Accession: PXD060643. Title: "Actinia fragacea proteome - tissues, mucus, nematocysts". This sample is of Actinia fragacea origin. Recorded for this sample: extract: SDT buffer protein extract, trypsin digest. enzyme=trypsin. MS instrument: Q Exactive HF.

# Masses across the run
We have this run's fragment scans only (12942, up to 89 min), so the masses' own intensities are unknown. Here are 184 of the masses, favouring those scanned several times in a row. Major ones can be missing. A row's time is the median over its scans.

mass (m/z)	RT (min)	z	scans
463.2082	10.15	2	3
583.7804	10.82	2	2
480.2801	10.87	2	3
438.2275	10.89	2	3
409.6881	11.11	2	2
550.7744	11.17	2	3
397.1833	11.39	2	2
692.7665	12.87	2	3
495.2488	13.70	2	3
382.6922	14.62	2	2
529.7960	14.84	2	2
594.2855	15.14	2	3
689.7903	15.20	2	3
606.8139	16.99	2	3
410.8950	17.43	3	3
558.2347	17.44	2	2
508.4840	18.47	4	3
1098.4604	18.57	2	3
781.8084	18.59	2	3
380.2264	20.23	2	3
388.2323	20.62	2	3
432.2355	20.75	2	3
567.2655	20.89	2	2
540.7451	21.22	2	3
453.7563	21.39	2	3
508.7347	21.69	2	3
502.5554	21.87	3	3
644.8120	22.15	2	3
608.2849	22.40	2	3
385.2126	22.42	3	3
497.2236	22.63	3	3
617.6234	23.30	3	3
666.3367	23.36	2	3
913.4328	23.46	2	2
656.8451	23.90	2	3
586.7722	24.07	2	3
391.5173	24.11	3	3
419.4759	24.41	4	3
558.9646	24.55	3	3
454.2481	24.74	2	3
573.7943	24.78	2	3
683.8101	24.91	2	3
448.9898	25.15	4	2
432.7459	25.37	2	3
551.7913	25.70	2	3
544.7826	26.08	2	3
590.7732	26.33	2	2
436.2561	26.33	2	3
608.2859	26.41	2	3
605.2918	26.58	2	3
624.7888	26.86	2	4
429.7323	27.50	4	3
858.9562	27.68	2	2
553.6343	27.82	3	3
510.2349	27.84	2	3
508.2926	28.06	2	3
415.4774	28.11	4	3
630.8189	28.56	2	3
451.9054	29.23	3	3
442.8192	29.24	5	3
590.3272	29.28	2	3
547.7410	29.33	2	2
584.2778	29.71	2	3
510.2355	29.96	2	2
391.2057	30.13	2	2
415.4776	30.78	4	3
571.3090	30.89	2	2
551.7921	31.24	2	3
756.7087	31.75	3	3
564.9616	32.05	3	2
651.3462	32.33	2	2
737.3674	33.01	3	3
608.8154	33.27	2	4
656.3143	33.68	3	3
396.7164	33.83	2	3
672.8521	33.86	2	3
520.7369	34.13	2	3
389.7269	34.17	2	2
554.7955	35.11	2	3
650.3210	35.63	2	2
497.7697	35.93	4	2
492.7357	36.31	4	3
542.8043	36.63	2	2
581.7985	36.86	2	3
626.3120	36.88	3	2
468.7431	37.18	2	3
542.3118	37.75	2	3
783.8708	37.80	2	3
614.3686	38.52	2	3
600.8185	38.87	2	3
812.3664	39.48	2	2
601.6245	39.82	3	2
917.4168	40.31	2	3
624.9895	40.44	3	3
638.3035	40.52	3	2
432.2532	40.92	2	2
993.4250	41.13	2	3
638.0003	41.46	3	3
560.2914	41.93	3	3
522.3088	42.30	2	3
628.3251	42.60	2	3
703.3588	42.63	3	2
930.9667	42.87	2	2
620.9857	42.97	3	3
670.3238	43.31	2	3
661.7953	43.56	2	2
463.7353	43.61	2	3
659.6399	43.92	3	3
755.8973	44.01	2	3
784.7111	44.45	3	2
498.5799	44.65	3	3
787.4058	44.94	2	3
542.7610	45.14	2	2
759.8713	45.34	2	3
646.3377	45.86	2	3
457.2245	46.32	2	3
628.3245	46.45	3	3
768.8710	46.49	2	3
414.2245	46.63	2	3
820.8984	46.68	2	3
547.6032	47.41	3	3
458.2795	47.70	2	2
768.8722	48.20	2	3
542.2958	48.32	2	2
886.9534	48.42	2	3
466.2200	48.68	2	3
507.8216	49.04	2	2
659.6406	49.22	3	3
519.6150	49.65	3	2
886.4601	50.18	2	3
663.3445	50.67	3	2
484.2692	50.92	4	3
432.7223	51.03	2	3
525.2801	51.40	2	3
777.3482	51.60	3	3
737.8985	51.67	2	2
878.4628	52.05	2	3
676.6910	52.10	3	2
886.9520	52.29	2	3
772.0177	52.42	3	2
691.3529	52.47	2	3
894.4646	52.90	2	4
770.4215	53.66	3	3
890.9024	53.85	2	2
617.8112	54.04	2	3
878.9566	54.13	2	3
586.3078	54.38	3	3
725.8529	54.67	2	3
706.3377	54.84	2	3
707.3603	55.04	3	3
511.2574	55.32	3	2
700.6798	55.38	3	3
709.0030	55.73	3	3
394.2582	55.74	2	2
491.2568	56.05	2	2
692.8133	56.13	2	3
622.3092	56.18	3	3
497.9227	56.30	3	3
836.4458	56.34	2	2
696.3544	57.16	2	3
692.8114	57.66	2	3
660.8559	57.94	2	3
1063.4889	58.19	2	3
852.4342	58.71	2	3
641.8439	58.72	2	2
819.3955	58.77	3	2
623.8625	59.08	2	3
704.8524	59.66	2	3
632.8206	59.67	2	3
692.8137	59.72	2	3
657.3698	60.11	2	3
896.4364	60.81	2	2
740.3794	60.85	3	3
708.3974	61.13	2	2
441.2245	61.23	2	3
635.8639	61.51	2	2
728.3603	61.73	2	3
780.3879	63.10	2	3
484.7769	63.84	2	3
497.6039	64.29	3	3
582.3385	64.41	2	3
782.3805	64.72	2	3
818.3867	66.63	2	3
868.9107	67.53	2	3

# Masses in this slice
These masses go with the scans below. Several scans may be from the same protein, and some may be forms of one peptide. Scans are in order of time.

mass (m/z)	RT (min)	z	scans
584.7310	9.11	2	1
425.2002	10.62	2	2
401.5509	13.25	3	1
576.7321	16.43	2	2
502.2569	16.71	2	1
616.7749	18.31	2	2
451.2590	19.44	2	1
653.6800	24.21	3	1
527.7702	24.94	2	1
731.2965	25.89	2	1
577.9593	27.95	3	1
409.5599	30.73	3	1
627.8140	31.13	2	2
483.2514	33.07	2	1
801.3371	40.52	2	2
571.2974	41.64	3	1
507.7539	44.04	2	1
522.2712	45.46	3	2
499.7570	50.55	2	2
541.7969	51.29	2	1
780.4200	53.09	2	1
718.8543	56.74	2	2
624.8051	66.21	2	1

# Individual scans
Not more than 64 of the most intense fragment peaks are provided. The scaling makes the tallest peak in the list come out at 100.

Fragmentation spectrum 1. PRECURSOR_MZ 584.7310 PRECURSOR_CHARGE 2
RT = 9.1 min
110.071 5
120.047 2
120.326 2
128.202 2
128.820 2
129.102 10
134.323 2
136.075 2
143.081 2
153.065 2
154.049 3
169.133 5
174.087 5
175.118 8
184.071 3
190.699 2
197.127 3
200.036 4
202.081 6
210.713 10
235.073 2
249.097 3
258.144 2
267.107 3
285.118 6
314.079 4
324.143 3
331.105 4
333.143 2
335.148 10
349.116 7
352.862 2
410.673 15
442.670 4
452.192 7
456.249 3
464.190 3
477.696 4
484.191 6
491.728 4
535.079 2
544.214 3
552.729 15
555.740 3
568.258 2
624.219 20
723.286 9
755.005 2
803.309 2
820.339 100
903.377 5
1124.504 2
Ion assignments: 175.12 is y1 +R, 335.15 is y2 +C(+57.02), 464.19 is y3 +E, 624.22 is y4 +C(+57.02), 723.29 is y5 +V, 820.34 is y6 +P, 410.67 is y6++, 484.19 is y7++ +M(+15.99), 202.08 is b2 +NS, 349.12 is b3 +M(+15.99), 803.31 is y6-NH3, 903.38 is y7-CH4SO, 452.19 is y7-CH4SO++, 184.07 is b2-H2O, 285.12 is b3-CH4SO, 331.11 is b3-H2O, 174.09 is a2, 552.73 is prec-CH4SO++, 169.13 is int(PV-CO), 197.13 is int(PV), 235.07 is int(SM(+15.99))
Best candidate: NSM(+15.99)PVC(+57.02)EC(+57.02)R
Certainty: confident
Other possibilities: -
Source protein: Neurogenic locus notch homolog protein 1-like isoform X1 (LOC116305499, A0A6P8IW82, Actinia tenebrosa)

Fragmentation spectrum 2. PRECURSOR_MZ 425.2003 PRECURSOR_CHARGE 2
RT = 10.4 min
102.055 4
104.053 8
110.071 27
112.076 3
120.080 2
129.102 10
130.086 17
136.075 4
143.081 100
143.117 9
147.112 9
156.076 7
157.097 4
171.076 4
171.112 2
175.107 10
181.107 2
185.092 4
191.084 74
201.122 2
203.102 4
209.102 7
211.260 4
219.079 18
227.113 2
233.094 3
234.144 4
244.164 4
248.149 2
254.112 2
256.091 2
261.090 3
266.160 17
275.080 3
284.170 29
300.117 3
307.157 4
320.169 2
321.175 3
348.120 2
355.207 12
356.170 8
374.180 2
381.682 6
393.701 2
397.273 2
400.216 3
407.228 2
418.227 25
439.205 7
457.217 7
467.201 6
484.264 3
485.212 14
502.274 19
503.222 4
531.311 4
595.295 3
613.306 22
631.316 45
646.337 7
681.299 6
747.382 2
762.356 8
Ion assignments: 147.11 is y1 +K, 284.17 is y2 +H, 355.21 is y3 +A, 502.27 is y4 +F, 631.32 is y5 +E, 762.36 is y6 +M, 381.68 is y6++, 219.08 is b2 +SM, 348.12 is b3 +E, 129.10 is y1-H2O, 130.09 is y1-NH3, 266.16 is y2-H2O, 484.26 is y4-H2O, 613.31 is y5-H2O, 307.16 is y5-H2O++, 191.08 is a2, 181.11 is int(AH-CO), 209.10 is int(AH), 233.09 is int(ME-CO), 261.09 is int(ME), 356.17 is int(FAH), 485.21 is int(EFAH), 102.06 is immonium E, 104.05 is immonium M, 110.07 is immonium H, 120.08 is immonium F
Best candidate: SMEFAHK
Certainty: confident
Other possibilities: -
Source protein: Gelsolin-like protein 1 isoform X1 (LOC116300252, A0A6P8IE70, Actinia tenebrosa)

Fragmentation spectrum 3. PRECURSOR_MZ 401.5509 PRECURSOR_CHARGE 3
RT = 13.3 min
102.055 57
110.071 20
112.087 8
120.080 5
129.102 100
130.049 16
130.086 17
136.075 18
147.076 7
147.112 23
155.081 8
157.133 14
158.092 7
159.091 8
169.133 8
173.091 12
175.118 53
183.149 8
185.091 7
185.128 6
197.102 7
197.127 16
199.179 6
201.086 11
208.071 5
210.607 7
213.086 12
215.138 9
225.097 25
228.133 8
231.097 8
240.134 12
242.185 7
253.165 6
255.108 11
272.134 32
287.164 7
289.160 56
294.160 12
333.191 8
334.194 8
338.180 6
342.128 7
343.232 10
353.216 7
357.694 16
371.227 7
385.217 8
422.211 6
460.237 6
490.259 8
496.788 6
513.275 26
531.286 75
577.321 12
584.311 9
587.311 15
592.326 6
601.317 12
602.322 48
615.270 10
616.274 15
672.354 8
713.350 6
Ion assignments: 175.12 is y1 +R, 289.16 is y2 +N, 531.29 is y4 +EI, 602.32 is y5 +A, 242.19 is b2 +LK, 371.23 is b3 +E, 601.32 is b5 +TE, 672.35 is b6 +A, 158.09 is y1-NH3, 272.13 is y2-NH3, 385.22 is y3-NH3, 513.28 is y4-H2O, 584.31 is y5-H2O, 713.35 is y6-H2O, 353.22 is b3-H2O, 343.23 is a3, 102.06 is immonium E, 112.09 is immonium R-NH3
Best candidate: LKETEAEINR
Certainty: confident
Other possibilities: -
Source protein: Myosin-10-like (LOC116307794, A0A6P8J216, Actinia tenebrosa)

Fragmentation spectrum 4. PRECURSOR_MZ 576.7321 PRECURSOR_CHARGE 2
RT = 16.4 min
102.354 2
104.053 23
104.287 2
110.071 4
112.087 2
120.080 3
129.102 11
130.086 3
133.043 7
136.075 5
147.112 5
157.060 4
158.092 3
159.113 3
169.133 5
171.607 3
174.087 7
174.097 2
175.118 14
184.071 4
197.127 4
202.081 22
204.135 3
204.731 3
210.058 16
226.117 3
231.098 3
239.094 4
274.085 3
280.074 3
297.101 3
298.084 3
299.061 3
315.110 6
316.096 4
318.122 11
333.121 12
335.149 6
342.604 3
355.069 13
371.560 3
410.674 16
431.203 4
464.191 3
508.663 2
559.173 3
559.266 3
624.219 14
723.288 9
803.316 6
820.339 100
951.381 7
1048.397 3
Compared with scan 1, this peptide measures about 16.00 Da lighter. Shared peaks include scan 1's b2, y1, y2, y3, y4, y5, y6 and y6++. Shifted by that mass: that scan's b3 to 333.12.
Ion assignments: 175.12 is y1 +R, 335.15 is y2 +C(+57.02), 464.19 is y3 +E, 624.22 is y4 +C(+57.02), 723.29 is y5 +V, 820.34 is y6 +P, 410.67 is y6++, 951.38 is y7 +M, 202.08 is b2 +NS, 333.12 is b3 +M, 158.09 is y1-NH3, 318.12 is y2-NH3, 803.32 is y6-NH3, 184.07 is b2-H2O, 315.11 is b3-H2O, 316.10 is b3-NH3, 174.09 is a2, 169.13 is int(PV-CO), 197.13 is int(PV), 104.05 is immonium M, 112.09 is immonium R-NH3, 133.04 is immonium C(cam)
Best candidate: NSMPVC(+57.02)EC(+57.02)R
Certainty: confident
Other possibilities: -
Source protein: Neurogenic locus notch homolog protein 1-like isoform X1 (LOC116305499, A0A6P8IW82, Actinia tenebrosa)

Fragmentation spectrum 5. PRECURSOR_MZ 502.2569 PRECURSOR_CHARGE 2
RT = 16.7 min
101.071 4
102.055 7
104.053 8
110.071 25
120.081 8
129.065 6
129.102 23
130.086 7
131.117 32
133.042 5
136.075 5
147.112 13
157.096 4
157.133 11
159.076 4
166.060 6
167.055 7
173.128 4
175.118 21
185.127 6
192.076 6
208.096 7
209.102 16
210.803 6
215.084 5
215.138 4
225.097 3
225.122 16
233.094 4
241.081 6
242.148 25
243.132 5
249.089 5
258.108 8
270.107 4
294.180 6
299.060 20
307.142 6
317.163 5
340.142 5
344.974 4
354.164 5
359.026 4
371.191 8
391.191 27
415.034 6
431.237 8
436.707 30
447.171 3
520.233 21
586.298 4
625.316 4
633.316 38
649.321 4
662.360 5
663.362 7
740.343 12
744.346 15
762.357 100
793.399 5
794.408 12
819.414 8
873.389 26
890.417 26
Ion assignments: 175.12 is y1 +R, 391.19 is y3 +SE, 520.23 is y4 +E, 633.32 is y5 +L, 317.16 is y5++, 762.36 is y6 +E, 890.42 is y7 +Q, 242.15 is b2 +IQ, 371.19 is b3 +E, 744.35 is y6-H2O, 873.39 is y7-NH3, 436.71 is y7-H2O++, 225.12 is b2-NH3, 354.16 is b3-NH3, 215.14 is int(EL-CO), 243.13 is int(EL), 258.11 is int(QE), 101.07 is immonium Q, 102.06 is immonium E
Best candidate: IQELESER
Certainty: confident
Other possibilities: -
Source protein: Gelsolin-like protein 1 isoform X1 (LOC116300252, A0A6P8IE70, Actinia tenebrosa)

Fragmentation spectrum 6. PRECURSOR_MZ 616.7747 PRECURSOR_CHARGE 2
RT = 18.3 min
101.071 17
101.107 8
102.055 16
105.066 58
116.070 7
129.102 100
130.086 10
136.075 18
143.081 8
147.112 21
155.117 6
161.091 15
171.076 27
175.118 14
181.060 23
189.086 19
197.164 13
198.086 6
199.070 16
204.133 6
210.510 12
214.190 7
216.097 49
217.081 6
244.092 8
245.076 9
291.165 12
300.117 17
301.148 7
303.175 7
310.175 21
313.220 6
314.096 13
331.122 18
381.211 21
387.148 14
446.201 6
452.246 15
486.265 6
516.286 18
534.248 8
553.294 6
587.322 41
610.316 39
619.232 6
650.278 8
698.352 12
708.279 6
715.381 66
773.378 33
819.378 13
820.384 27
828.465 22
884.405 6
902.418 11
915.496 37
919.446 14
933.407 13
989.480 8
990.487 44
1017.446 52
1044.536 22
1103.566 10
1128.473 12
Ion assignments: 147.11 is y1 +K, 310.18 is y2 +Y, 381.21 is y3 +A, 452.25 is y4 +A, 553.29 is y5 +T, 610.32 is y6 +G, 773.38 is y7 +Y, 902.42 is y8 +E, 1017.45 is y9 +D, 216.10 is b2 +SQ, 331.12 is b3 +D, 129.10 is y1-H2O, 130.09 is y1-NH3, 884.41 is y8-H2O, 1128.47 is y10-NH3, 198.09 is b2-H2O, 199.07 is b2-NH3, 314.10 is b3-NH3, 301.15 is int(GTAA), 101.07 is immonium Q, 101.11 is immonium K, 102.06 is immonium E, 136.08 is immonium Y
Best candidate: SQDEYGTAAYK
Certainty: confident
Other possibilities: -
Source protein: Gelsolin-like protein 1 isoform X1 (LOC116300252, A0A6P8IE70, Actinia tenebrosa)

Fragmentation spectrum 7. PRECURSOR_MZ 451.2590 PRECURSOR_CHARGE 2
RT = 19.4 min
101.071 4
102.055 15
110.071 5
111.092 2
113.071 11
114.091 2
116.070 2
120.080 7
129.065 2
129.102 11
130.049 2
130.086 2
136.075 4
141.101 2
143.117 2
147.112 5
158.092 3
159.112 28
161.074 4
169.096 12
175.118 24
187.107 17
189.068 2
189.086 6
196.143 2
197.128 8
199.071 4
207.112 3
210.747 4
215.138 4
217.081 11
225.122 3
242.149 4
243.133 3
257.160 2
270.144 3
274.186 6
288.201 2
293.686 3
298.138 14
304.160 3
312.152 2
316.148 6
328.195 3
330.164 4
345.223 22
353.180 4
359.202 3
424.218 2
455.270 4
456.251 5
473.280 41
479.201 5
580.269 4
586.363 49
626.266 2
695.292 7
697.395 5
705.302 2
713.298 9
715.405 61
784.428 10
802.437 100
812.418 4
Ion assignments: 175.12 is y1 +R, 274.19 is y2 +V, 345.22 is y3 +A, 473.28 is y4 +Q, 586.36 is y5 +L, 293.69 is y5++, 715.41 is y6 +E, 802.44 is y7 +S, 187.11 is b2 +VS, 316.15 is b3 +E, 158.09 is y1-NH3, 257.16 is y2-NH3, 328.20 is y3-NH3, 455.27 is y4-H2O, 456.25 is y4-NH3, 697.40 is y6-H2O, 784.43 is y7-H2O, 169.10 is b2-H2O, 298.14 is b3-H2O, 159.11 is a2, 189.09 is int(SE-CO), 199.07 is int(SE-H2O), 215.14 is int(EL-CO), 217.08 is int(SE), 225.12 is int(EL-H2O), 242.15 is int(LQ), 243.13 is int(EL), 312.15 is int(SEL-H2O), 330.16 is int(SEL), 101.07 is immonium Q, 102.06 is immonium E
Best candidate: VSELQAVR
Certainty: confident
Other possibilities: -
Source protein: Myosin-10-like (LOC116307794, A0A6P8J216, Actinia tenebrosa)

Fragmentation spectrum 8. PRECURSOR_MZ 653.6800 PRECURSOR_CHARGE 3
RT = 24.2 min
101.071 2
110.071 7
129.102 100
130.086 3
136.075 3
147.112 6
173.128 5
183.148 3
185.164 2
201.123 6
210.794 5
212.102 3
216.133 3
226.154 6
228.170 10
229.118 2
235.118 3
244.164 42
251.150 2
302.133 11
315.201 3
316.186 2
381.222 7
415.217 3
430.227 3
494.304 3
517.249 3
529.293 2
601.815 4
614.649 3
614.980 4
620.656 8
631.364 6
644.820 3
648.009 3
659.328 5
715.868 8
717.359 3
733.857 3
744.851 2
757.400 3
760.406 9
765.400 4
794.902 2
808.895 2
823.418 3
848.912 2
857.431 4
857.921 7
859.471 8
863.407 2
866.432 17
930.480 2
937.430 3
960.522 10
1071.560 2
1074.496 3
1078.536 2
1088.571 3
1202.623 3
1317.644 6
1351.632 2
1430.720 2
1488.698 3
Ion assignments: 147.11 is y1 +K, 244.16 is y2 +P, 381.22 is y3 +H, 494.30 is y4 +L, 631.36 is y5 +H, 316.19 is y5++, 760.41 is y6 +E, 859.47 is y7 +V, 960.52 is y8 +T, 1088.57 is y9 +Q, 1202.62 is y10 +N, 601.82 is y10++, 1317.64 is y11 +D, 659.33 is y11++, 1430.72 is y12 +L, 715.87 is y12++, 765.40 is y13++ +V, 866.43 is y15++ +SD, 930.48 is y16++ +K, 620.66 is y16+++, 228.17 is b2 +VK, 315.20 is b3 +S, 430.23 is b4 +D, 529.29 is b5 +V, 757.40 is b7 +LD, 129.10 is y1-H2O, 130.09 is y1-NH3, 226.15 is y2-H2O, 1071.56 is y9-NH3, 857.43 is y15-H2O++, 857.92 is y15-NH3++, 648.01 is prec-NH3+++, 173.13 is int(TV-CO), 201.12 is int(TV), 216.13 is int(KS), 229.12 is int(LD), 235.12 is int(HP), 251.15 is int(HL), 302.13 is int(SDV), 415.22 is int(SDVL), 517.25 is int(EHLH), 101.07 is immonium Q, 110.07 is immonium H
Best candidate: VKSDVLDNQTVEHLHPK
Certainty: confident
Other possibilities: -
Source protein: Gelsolin-like protein 1 isoform X1 (LOC116300252, A0A6P8IE70, Actinia tenebrosa)

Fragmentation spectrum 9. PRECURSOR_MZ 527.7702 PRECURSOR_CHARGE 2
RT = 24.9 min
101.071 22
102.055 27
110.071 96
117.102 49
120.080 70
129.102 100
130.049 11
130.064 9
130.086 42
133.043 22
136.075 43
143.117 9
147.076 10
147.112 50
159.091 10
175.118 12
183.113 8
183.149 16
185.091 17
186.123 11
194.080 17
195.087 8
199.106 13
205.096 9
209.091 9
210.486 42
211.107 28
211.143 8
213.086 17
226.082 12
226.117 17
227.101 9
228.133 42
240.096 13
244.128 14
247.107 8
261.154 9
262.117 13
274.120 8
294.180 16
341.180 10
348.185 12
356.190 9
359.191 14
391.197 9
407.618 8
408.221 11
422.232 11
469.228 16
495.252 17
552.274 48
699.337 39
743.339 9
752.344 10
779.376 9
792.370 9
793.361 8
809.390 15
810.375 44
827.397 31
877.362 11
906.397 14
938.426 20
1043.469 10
Ion assignments: 147.11 is y1 +K, 294.18 is y2 +F, 408.22 is y3 +N, 495.25 is y4 +S, 552.27 is y5 +G, 699.34 is y6 +F, 827.40 is y7 +Q, 228.13 is b2 +VQ, 356.19 is b3 +Q, 129.10 is y1-H2O, 130.09 is y1-NH3, 391.20 is y3-NH3, 809.39 is y7-H2O, 810.38 is y7-NH3, 938.43 is y8-NH3, 469.23 is y8-H2O++, 211.11 is b2-NH3, 743.34 is b7-H2O, 101.07 is immonium Q, 120.08 is immonium F
Best candidate: VQQFGSNFK
Certainty: confident
Other possibilities: -
Source protein: GTP cyclohydrolase 1 feedback regulatory protein (LOC116296973, A0A6P8I8H8, Actinia tenebrosa)

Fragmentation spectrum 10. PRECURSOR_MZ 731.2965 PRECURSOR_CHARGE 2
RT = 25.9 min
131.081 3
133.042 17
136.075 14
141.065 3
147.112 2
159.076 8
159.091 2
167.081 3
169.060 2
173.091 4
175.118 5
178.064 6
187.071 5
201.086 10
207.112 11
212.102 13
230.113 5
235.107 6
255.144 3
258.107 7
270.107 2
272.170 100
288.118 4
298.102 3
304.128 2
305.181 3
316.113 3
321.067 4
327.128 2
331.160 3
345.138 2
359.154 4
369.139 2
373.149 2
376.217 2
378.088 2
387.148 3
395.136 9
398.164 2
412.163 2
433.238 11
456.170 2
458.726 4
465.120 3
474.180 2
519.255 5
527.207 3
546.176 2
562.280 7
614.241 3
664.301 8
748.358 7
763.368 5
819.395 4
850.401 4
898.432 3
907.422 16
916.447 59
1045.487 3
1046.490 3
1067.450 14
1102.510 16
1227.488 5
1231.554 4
Ion assignments: 175.12 is y1 +R, 272.17 is y2 +P, 664.30 is y5 +NYD, 763.37 is y6 +V, 850.40 is y7 +S, 907.42 is y8 +G, 1067.45 is y9 +C(+57.02), 1227.49 is y10 +C(+57.02), 614.24 is y10++, 235.11 is b2 +YA, 395.14 is b3 +C(+57.02), 255.14 is y2-NH3, 207.11 is a2, 321.07 is int(C(+57.02)C(+57.02)), 378.09 is int(C(+57.02)C(+57.02)G), 465.12 is int(C(+57.02)C(+57.02)GS), 133.04 is immonium C(cam), 136.08 is immonium Y
Best candidate: YAC(+57.02)C(+57.02)GSVNYDPR
Certainty: confident
Other possibilities: -
Source protein: Galaxin-like (LOC116308923, A0A6P8J5B9, Actinia tenebrosa)
Probable co-eluting peptide: ASAEGEPAWEGAGTK, 2+, precursor 730.84. Ions: 147.11 is y1, 159.08 is b2, 230.11 is b3, 305.18 is y3, 359.15 is b4, 376.22 is y4, 433.24 is y5, 562.28 is y6, 748.36 is y7, 819.40 is y8, 916.45 is y9, 1045.49 is y10, 1102.51 is y11, 1231.55 is y12

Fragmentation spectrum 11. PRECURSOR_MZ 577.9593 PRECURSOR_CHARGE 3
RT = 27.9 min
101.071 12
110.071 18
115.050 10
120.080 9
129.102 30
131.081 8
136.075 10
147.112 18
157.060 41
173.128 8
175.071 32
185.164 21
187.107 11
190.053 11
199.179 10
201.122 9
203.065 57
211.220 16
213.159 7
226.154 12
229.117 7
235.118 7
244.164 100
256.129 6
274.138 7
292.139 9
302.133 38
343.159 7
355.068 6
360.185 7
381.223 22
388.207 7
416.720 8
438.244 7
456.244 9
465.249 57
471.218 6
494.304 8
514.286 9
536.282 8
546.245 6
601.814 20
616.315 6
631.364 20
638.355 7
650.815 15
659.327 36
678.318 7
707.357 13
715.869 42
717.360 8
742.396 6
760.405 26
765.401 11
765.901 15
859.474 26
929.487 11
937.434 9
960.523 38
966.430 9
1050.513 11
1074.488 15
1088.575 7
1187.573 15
Against scan 8, the neutral mass is about 227.16 Da lighter. Recurring here: that scan's y6, y7, y8, y9, y10++, y11++, y12++ and y13++. Shifted by that mass: scan 8's b4 to 203.07 (b2 here), b5 to 302.13 (b3 here).
Ion assignments: 147.11 is y1 +K, 244.16 is y2 +P, 381.22 is y3 +H, 494.30 is y4 +L, 631.36 is y5 +H, 760.41 is y6 +E, 859.47 is y7 +V, 960.52 is y8 +T, 1088.58 is y9 +Q, 601.81 is y10++ +N, 659.33 is y11++ +D, 715.87 is y12++ +L, 765.40 is y13++ +V, 203.07 is b2 +SD, 302.13 is b3 +V, 129.10 is y1-H2O, 226.15 is y2-H2O, 742.40 is y6-H2O, 536.28 is y9-NH3++, 650.82 is y11-NH3++, 707.36 is y12-NH3++, 175.07 is a2, 274.14 is a3, 173.13 is int(TV-CO), 185.16 is int(VL-CO), 201.12 is int(TV), 213.16 is int(VL), 229.12 is int(LD), 235.12 is int(HP), 343.16 is int(LDN), 388.21 is int(HLH), 471.22 is int(LDNQ), 101.07 is immonium Q, 110.07 is immonium H, 765.90 is y13++ iso1
Best candidate: SDVLDNQTVEHLHPK
Certainty: confident
Other possibilities: -
Source protein: Gelsolin-like protein 1 isoform X1 (LOC116300252, A0A6P8IE70, Actinia tenebrosa)

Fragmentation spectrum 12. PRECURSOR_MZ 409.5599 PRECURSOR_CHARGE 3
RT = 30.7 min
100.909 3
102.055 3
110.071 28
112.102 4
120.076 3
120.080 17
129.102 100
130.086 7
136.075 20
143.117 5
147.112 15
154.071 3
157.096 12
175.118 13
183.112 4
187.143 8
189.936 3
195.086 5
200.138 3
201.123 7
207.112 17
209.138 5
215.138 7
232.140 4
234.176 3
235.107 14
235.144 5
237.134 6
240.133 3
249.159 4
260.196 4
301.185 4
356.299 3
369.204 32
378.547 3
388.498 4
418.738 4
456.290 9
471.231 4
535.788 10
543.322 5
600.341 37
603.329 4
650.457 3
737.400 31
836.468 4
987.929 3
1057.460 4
Ion assignments: 175.12 is y1 +R, 456.29 is y4 +PLA, 543.32 is y5 +S, 600.34 is y6 +G, 737.40 is y7 +H, 369.20 is y7++, 836.47 is y8 +V, 418.74 is y8++, 535.79 is y10++ +SF, 157.10 is b2 +GV, 129.10 is a2, 195.09 is int(HG), 207.11 is int(SF-CO), 209.14 is int(VH-CO), 235.11 is int(SF), 237.13 is int(VH), 471.23 is int(SFVH), 110.07 is immonium H, 120.08 is immonium F
Best candidate: GVSFVHGSPLAR
Certainty: confident
Other possibilities: -
Source protein: Arylsulfatase B-like (LOC116291801, A0A6P8HQF9, Actinia tenebrosa)

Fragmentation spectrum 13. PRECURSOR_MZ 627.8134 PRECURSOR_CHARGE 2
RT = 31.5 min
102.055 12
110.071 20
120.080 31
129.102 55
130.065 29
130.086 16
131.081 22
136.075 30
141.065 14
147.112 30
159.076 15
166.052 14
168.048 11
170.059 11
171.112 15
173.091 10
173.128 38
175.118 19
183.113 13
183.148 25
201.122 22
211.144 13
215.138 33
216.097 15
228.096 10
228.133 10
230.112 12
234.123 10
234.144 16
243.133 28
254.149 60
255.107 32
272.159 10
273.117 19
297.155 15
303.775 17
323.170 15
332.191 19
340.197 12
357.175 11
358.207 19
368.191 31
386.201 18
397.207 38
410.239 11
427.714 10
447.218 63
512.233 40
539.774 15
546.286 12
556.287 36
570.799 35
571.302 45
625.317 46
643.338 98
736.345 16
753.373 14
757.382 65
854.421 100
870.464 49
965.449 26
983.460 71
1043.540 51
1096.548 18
Ion assignments: 147.11 is y1 +K, 234.14 is y2 +S, 397.21 is y3 +Y, 512.23 is y4 +D, 625.32 is y5 +I, 753.37 is y6 +Q, 854.42 is y7 +T, 427.71 is y7++, 983.46 is y8 +E, 1096.55 is y9 +L, 159.08 is b2 +AS, 272.16 is b3 +L, 129.10 is y1-H2O, 130.09 is y1-NH3, 736.35 is y6-NH3, 965.45 is y8-H2O, 539.77 is y9-H2O++, 141.07 is b2-H2O, 254.15 is b3-H2O, 131.08 is a2, 357.18 is int(QID), 102.06 is immonium E, 136.08 is immonium Y
Best candidate: ASLETQIDYSK
Certainty: confident
Other possibilities: -
Source protein: Eukaryotic translation initiation factor 4B-like isoform X1 (LOC116299322, A0A6P8I5I8, Actinia tenebrosa)

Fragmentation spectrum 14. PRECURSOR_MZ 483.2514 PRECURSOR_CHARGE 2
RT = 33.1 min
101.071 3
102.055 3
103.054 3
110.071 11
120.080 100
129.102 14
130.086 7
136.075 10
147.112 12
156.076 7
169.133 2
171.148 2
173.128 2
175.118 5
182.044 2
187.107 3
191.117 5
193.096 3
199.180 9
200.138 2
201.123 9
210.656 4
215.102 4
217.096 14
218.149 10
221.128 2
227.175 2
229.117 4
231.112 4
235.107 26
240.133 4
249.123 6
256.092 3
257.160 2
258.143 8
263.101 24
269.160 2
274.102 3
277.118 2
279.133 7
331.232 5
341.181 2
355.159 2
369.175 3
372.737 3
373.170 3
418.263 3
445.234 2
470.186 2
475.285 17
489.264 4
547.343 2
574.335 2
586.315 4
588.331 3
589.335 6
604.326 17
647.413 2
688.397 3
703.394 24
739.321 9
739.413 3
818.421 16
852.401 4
Ion assignments: 147.11 is y1 +K, 218.15 is y2 +A, 331.23 is y3 +I, 418.26 is y4 +S, 475.29 is y5 +G, 604.33 is y6 +E, 703.39 is y7 +V, 818.42 is y8 +D, 263.10 is b2 +FD, 129.10 is y1-H2O, 130.09 is y1-NH3, 200.14 is y2-H2O, 201.12 is y2-NH3, 586.32 is y6-H2O, 235.11 is a2, 187.11 is int(DV-CO), 215.10 is int(DV), 229.12 is int(VE), 240.13 is int(GSI-H2O), 256.09 is int(EGS-H2O), 258.14 is int(GSI), 274.10 is int(EGS), 373.17 is int(VEGS), 102.06 is immonium E, 120.08 is immonium F
Best candidate: FDVEGSIAK
Certainty: confident
Other possibilities: -
Source protein: Transaldolase (LOC116300238, A0A6P8IA19, Actinia tenebrosa)

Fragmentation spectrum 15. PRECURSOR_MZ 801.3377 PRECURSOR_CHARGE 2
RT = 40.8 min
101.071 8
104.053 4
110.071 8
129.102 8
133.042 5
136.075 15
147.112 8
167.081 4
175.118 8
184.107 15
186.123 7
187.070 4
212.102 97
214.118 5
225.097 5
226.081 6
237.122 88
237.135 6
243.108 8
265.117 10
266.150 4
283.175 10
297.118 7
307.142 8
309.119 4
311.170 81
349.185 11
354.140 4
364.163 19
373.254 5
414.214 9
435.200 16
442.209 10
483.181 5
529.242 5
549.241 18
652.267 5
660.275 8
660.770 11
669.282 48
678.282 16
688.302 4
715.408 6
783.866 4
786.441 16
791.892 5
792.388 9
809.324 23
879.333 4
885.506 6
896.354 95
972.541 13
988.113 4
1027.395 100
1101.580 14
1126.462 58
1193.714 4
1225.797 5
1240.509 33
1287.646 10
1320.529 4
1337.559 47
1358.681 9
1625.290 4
Ion assignments: 147.11 is y1 +K, 307.14 is y2 +C(+57.02), 364.16 is y3 +G, 435.20 is y4 +A, 549.24 is y5 +N, 678.28 is y6 +E, 809.32 is y7 +M, 896.35 is y8 +S, 1027.40 is y9 +M, 1126.46 is y10 +V, 1240.51 is y11 +N, 1337.56 is y12 +P, 669.28 is y12++, 265.12 is b2 +TY, 129.10 is y1-H2O, 660.28 is y6-H2O, 879.33 is y8-NH3, 1320.53 is y12-NH3, 660.77 is y12-NH3++, 688.30 is b6-H2O, 237.12 is a2, 184.11 is int(PN-CO), 186.12 is int(NV-CO), 212.10 is int(PN), 214.12 is int(NV), 243.11 is int(NAG), 311.17 is int(PNV), 442.21 is int(PNVM), 529.24 is int(PNVMS), 104.05 is immonium M, 133.04 is immonium C(cam), 136.08 is immonium Y
Best candidate: TYPNVMSMENAGC(+57.02)K
Certainty: probable
Other possibilities: -
Source protein: Neurogenic locus notch homolog protein 1-like isoform X1 (LOC116305499, A0A6P8IW82, Actinia tenebrosa)

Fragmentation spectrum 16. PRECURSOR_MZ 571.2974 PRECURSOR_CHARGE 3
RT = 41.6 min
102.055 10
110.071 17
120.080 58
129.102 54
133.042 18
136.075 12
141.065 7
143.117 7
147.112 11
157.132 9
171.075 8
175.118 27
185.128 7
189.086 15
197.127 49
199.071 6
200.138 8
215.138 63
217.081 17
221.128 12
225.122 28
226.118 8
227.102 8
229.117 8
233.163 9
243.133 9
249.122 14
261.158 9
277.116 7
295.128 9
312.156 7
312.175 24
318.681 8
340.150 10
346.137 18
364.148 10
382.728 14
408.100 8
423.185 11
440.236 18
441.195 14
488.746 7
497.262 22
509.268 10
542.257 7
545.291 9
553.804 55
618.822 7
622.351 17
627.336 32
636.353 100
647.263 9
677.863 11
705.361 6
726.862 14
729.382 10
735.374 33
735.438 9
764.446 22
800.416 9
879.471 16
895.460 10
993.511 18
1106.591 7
Ion assignments: 175.12 is y1 +R, 312.18 is y2 +H, 440.24 is y3 +Q, 636.35 is y5 +PV, 318.68 is y5++, 764.45 is y6 +K, 382.73 is y6++, 879.47 is y7 +D, 993.51 is y8 +N, 497.26 is y8++, 1106.59 is y9 +L, 553.80 is y9++, 627.34 is y10++ +F, 677.86 is y11++ +T, 735.37 is y12++ +D, 243.13 is b2 +EL, 488.75 is y8-NH3++, 545.29 is y9-NH3++, 618.82 is y10-NH3++, 726.86 is y12-NH3++, 225.12 is b2-H2O, 340.15 is b3-H2O, 441.20 is b4-H2O, 102.06 is a1, 215.14 is a2, 189.09 is int(DT-CO), 197.13 is int(PV), 199.07 is int(DT-H2O), 217.08 is int(DT), 221.13 is int(TF-CO), 229.12 is int(LD), 233.16 is int(FL-CO), 249.12 is int(TF), 261.16 is int(FL), 346.14 is int(DTF-H2O), 364.15 is int(DTF), 110.07 is immonium H, 120.08 is immonium F
Best candidate: ELDTFLNDKPVQHR
Certainty: confident
Other possibilities: -
Source protein: Gelsolin-like protein 1 isoform X1 (LOC116300252, A0A6P8IE70, Actinia tenebrosa)

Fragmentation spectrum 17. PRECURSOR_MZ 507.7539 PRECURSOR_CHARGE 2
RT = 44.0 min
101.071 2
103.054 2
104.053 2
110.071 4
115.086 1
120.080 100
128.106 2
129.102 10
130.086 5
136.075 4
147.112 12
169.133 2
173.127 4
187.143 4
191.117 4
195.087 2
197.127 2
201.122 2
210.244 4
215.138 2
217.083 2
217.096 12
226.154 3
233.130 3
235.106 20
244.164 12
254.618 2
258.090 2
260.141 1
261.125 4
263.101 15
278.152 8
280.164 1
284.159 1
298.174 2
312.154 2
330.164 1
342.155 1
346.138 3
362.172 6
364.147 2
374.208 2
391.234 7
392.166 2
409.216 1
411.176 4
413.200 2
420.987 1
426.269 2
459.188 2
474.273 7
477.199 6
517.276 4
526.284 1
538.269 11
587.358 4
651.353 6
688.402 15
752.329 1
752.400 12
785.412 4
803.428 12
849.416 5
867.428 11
Ion assignments: 147.11 is y1 +K, 278.15 is y2 +M, 391.23 is y3 +I, 538.27 is y4 +M(+15.99), 651.35 is y5 +I, 752.40 is y6 +T, 867.43 is y7 +D, 263.10 is b2 +FD, 364.15 is b3 +T, 129.10 is y1-H2O, 130.09 is y1-NH3, 260.14 is y2-H2O, 261.13 is y2-NH3, 374.21 is y3-NH3, 474.27 is y4-CH4SO, 587.36 is y5-CH4SO, 688.40 is y6-CH4SO, 803.43 is y7-CH4SO, 849.42 is y7-H2O, 346.14 is b3-H2O, 235.11 is a2, 187.14 is int(TI-CO), 197.13 is int(TI-H2O), 215.14 is int(TI), 217.08 is int(DT), 312.15 is int(DTI-H2O), 330.16 is int(DTI), 362.17 is int(TIM(+15.99)), 392.17 is int(M(+15.99)IM), 477.20 is int(DTIM(+15.99)), 104.05 is immonium M, 120.08 is immonium F
Best candidate: FDTIM(+15.99)IMK
Certainty: confident
Other possibilities: -
Source protein: Gelsolin-like protein 1 isoform X1 (LOC116300252, A0A6P8IE70, Actinia tenebrosa)

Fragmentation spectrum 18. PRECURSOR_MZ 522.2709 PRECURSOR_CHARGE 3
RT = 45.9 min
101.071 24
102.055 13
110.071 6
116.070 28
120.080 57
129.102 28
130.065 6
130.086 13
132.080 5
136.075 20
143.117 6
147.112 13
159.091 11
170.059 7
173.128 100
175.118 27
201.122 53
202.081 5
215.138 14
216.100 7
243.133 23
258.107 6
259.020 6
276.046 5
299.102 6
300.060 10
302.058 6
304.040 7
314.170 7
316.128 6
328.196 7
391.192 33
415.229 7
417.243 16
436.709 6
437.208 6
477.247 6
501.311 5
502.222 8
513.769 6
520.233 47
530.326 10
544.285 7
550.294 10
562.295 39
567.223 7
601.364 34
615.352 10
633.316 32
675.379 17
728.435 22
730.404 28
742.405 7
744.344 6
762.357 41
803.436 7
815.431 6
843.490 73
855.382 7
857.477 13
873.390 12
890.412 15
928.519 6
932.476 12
Relative to scan 5, this peptide measures about 561.29 Da heavier. The peaks in common include that scan's y1, y3, y4, y5, y6 and y7. Shifted by that mass: scan 5's b2 to 803.44 (b7 here), b3 to 932.48 (b8 here).
Ion assignments: 175.12 is y1 +R, 391.19 is y3 +SE, 520.23 is y4 +E, 633.32 is y5 +L, 762.36 is y6 +E, 890.41 is y7 +Q, 328.20 is b3 +KAQ, 415.23 is b4 +S, 562.30 is b5 +F, 675.38 is b6 +I, 803.44 is b7 +Q, 932.48 is b8 +E, 502.22 is y4-H2O, 744.34 is y6-H2O, 873.39 is y7-NH3, 436.71 is y7-H2O++, 544.29 is b5-H2O, 101.07 is immonium Q, 102.06 is immonium E, 120.08 is immonium F, 437.21 is y7-H2O++ iso1
Best candidate: KAQSFIQELESER
Certainty: confident
Other possibilities: -
Source protein: Gelsolin-like protein 1 isoform X1 (LOC116300252, A0A6P8IE70, Actinia tenebrosa)

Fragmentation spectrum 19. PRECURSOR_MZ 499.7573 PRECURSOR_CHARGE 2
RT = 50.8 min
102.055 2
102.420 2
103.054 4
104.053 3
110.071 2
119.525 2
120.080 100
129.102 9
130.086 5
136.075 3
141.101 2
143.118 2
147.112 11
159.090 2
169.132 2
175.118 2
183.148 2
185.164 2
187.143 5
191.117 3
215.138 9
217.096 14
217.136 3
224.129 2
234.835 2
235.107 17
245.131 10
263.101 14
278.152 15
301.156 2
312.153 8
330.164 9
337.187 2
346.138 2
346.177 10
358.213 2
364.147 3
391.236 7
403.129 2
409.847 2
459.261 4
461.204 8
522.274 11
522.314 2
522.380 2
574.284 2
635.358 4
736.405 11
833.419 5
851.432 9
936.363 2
Relative to scan 17, the neutral mass is about 15.99 Da lighter. The peaks in common include that scan's b2, b3, y1, y2 and y3. Shifted by that mass: that scan's y4 to 522.27, y5 to 635.36, y6 to 736.41, y7 to 851.43.
Ion assignments: 147.11 is y1 +K, 278.15 is y2 +M, 391.24 is y3 +I, 522.27 is y4 +M, 635.36 is y5 +I, 736.41 is y6 +T, 851.43 is y7 +D, 263.10 is b2 +FD, 364.15 is b3 +T, 129.10 is y1-H2O, 130.09 is y1-NH3, 833.42 is y7-H2O, 346.14 is b3-H2O, 235.11 is a2, 187.14 is int(TI-CO), 215.14 is int(TI), 217.14 is int(IM-CO), 245.13 is int(IM), 312.15 is int(DTI-H2O), 330.16 is int(DTI), 346.18 is int(TIM), 358.21 is int(IMI), 459.26 is int(TIMI), 461.20 is int(DTIM), 104.05 is immonium M, 120.08 is immonium F
Best candidate: FDTIMIMK
Certainty: confident
Other possibilities: -
Source protein: Gelsolin-like protein 1 isoform X1 (LOC116300252, A0A6P8IE70, Actinia tenebrosa)

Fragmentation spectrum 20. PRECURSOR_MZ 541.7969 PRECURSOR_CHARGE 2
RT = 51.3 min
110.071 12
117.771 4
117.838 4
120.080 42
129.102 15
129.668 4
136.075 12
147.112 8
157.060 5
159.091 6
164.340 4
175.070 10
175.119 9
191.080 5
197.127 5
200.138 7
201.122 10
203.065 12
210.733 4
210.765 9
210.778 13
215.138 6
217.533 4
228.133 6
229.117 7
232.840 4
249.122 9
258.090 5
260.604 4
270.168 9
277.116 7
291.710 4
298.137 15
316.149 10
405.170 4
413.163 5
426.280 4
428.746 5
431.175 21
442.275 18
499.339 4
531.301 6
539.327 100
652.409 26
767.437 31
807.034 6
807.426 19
Ion assignments: 175.12 is y1 +R, 442.28 is y4 +PIG, 539.33 is y5 +P, 270.17 is y5++, 652.41 is y6 +L, 767.44 is y7 +D, 203.07 is b2 +DS, 316.15 is b3 +L, 431.18 is b4 +D, 298.14 is b3-H2O, 413.16 is b4-H2O, 175.07 is a2, 201.12 is int(SL), 229.12 is int(LD)
Best candidate: DSLDLPPIGR
Certainty: confident
Other possibilities: -
Source protein: Neurogenic locus notch homolog protein 1-like isoform X1 (LOC116305499, A0A6P8IW82, Actinia tenebrosa)

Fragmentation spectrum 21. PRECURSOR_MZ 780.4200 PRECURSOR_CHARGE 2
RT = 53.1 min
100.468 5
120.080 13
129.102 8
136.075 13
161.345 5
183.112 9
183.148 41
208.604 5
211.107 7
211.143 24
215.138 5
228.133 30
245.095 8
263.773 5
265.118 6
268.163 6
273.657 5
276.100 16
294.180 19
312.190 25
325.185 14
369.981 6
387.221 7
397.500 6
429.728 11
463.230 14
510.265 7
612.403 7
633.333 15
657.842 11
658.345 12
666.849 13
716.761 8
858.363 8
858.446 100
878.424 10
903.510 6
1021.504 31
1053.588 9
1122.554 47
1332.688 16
Ion assignments: 463.23 is y4, 633.33 is y6 +GL, 858.45 is y8 +PQ, 429.73 is y8++, 1021.50 is y9 +Y, 1122.55 is y10 +T, 1332.69 is y12 +PL, 666.85 is y12++, 228.13 is b2 +LN, 325.19 is b3 +P, 129.10 is y1-H2O, 657.84 is y12-H2O++, 211.11 is b2-NH3, 183.15 is int(PL-CO), 211.14 is int(PL), 215.14 is int(LT), 265.12 is int(TY), 294.18 is int(PLT-H2O), 312.19 is int(PLT), 510.27 is int(PQGLN), 136.08 is immonium Y, 658.35 is y12-H2O++ iso1
Best candidate: LNPLTYPQGLNMAK
Certainty: confident
Other possibilities: -
Source protein: Ras-related C3 botulinum toxin substrate 1 (LOC116303415, A0A6P8IPL5, Actinia tenebrosa)

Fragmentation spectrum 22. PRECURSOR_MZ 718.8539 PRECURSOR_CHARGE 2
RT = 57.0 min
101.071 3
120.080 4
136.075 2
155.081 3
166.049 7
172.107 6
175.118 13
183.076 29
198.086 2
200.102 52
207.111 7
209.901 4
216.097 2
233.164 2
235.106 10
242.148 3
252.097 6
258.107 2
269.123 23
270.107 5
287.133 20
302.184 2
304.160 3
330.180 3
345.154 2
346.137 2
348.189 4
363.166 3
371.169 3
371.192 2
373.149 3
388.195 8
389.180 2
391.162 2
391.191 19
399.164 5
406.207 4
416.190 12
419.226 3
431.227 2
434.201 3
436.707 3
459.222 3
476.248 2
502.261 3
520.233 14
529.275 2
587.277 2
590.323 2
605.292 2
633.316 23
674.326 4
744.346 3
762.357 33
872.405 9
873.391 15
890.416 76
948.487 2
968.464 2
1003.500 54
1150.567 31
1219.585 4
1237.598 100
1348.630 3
Relative to scan 18, the neutral mass is about 128.10 Da lighter. Recurring here: scan 18's y1, y3, y4, y5, y6 and y7. Shifted by that mass: that scan's b3 to 200.10 (b2 here), b4 to 287.13 (b3 here), b5 to 434.20 (b4 here).
Ion assignments: 175.12 is y1 +R, 304.16 is y2 +E, 391.19 is y3 +S, 520.23 is y4 +E, 633.32 is y5 +L, 762.36 is y6 +E, 890.42 is y7 +Q, 1003.50 is y8 +I, 1150.57 is y9 +F, 1237.60 is y10 +S, 200.10 is b2 +AQ, 287.13 is b3 +S, 434.20 is b4 +F, 744.35 is y6-H2O, 872.41 is y7-H2O, 873.39 is y7-NH3, 436.71 is y7-H2O++, 1219.59 is y10-H2O, 1348.63 is y11-NH3, 674.33 is y11-H2O++, 183.08 is b2-NH3, 269.12 is b3-H2O, 270.11 is b3-NH3, 416.19 is b4-H2O, 529.28 is b5-H2O, 172.11 is a2, 406.21 is a4, 198.09 is int(QS-H2O), 207.11 is int(SF-CO), 216.10 is int(QS), 235.11 is int(SF), 242.15 is int(IQ), 258.11 is int(QE), 330.18 is int(SFI-H2O), 345.15 is int(QSF-H2O), 348.19 is int(SFI), 363.17 is int(QSF), 371.19 is int(IQE), 476.25 is int(QSFI), 101.07 is immonium Q, 120.08 is immonium F
Best candidate: AQSFIQELESER
Certainty: confident
Other possibilities: -
Source protein: Gelsolin-like protein 1 isoform X1 (LOC116300252, A0A6P8IE70, Actinia tenebrosa)

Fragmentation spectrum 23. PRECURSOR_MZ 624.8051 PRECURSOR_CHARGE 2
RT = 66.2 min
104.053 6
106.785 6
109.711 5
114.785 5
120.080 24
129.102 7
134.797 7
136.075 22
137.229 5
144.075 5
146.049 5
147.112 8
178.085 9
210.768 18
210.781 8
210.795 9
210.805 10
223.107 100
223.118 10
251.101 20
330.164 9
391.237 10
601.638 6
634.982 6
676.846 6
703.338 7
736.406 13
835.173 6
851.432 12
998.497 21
Relative to scan 19, the neutral mass is about 250.10 Da heavier. The peaks in common include scan 19's y1, y3, y6 and y7.
Ion assignments: 147.11 is y1 +K, 391.24 is y3 +IM, 736.41 is y6 +TIM, 851.43 is y7 +D, 998.50 is y8 +F, 251.10 is b2 +SY, 129.10 is y1-H2O, 223.11 is a2, 330.16 is int(DTI), 104.05 is immonium M, 120.08 is immonium F, 136.08 is immonium Y
Best candidate: SYFDTIMIMK
Certainty: confident
Other possibilities: -
Source protein: Gelsolin-like protein 1 isoform X1 (LOC116300252, A0A6P8IE70, Actinia tenebrosa)

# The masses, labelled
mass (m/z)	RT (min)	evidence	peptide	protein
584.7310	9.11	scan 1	NSM(+15.99)PVC(+57.02)EC(+57.02)R	Neurogenic locus notch homolog protein 1-like isoform X1 (A0A6P8IW82)
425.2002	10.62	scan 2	SMEFAHK	Gelsolin-like protein 1 isoform X1 (A0A6P8IE70)
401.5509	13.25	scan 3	LKETEAEINR	Myosin-10-like (A0A6P8J216)
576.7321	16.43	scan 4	NSMPVC(+57.02)EC(+57.02)R	Neurogenic locus notch homolog protein 1-like isoform X1 (A0A6P8IW82)
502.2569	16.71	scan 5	IQELESER	Gelsolin-like protein 1 isoform X1 (A0A6P8IE70)
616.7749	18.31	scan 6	SQDEYGTAAYK	Gelsolin-like protein 1 isoform X1 (A0A6P8IE70)
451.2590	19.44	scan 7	VSELQAVR	Myosin-10-like (A0A6P8J216)
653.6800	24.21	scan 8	VKSDVLDNQTVEHLHPK	Gelsolin-like protein 1 isoform X1 (A0A6P8IE70)
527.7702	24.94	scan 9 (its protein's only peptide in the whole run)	VQQFGSNFK	GTP cyclohydrolase 1 feedback regulatory protein (A0A6P8I8H8) (rests on one peptide)
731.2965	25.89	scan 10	YAC(+57.02)C(+57.02)GSVNYDPR	Galaxin-like (A0A6P8J5B9)
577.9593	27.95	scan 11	SDVLDNQTVEHLHPK	Gelsolin-like protein 1 isoform X1 (A0A6P8IE70)
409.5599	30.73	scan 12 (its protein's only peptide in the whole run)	GVSFVHGSPLAR	Arylsulfatase B-like (A0A6P8HQF9) (rests on one peptide)
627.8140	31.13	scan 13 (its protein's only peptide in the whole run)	ASLETQIDYSK	Eukaryotic translation initiation factor 4B-like isoform X1 (A0A6P8I5I8) (rests on one peptide)
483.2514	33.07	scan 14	FDVEGSIAK	Transaldolase (A0A6P8IA19)
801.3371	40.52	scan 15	TYPNVMSMENAGC(+57.02)K	Neurogenic locus notch homolog protein 1-like isoform X1 (A0A6P8IW82)
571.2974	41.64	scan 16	ELDTFLNDKPVQHR	Gelsolin-like protein 1 isoform X1 (A0A6P8IE70)
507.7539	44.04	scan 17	FDTIM(+15.99)IMK	Gelsolin-like protein 1 isoform X1 (A0A6P8IE70)
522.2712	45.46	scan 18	KAQSFIQELESER	Gelsolin-like protein 1 isoform X1 (A0A6P8IE70)
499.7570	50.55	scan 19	FDTIMIMK	Gelsolin-like protein 1 isoform X1 (A0A6P8IE70)
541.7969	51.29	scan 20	DSLDLPPIGR	Neurogenic locus notch homolog protein 1-like isoform X1 (A0A6P8IW82)
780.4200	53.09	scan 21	LNPLTYPQGLNMAK	Ras-related C3 botulinum toxin substrate 1 (A0A6P8IPL5)
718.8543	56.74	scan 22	AQSFIQELESER	Gelsolin-like protein 1 isoform X1 (A0A6P8IE70)
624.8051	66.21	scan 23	SYFDTIMIMK	Gelsolin-like protein 1 isoform X1 (A0A6P8IE70)

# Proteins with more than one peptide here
- Scans 1, 4, 15 and 20: 3 peptides of Neurogenic locus notch homolog protein 1-like isoform X1 (LOC116305499, A0A6P8IW82, Actinia tenebrosa). These scans cover residues 1154-1163, 1306-1314 and 1736-1749 of its 2347 residues.
- Scans 2, 5, 6, 8, 11, 16, 17, 18, 19, 22 and 23: 10 peptides of Gelsolin-like protein 1 isoform X1 (LOC116300252, A0A6P8IE70, Actinia tenebrosa). These scans cover residues 103-113, 116-129, 141-150, 220-232, 236-252 and 335-341 of its 369 residues.
- Scans 3 and 7: 2 peptides of Myosin-10-like (LOC116307794, A0A6P8J216, Actinia tenebrosa). These scans cover residues 1263-1270 and 1326-1335 of its 1961 residues.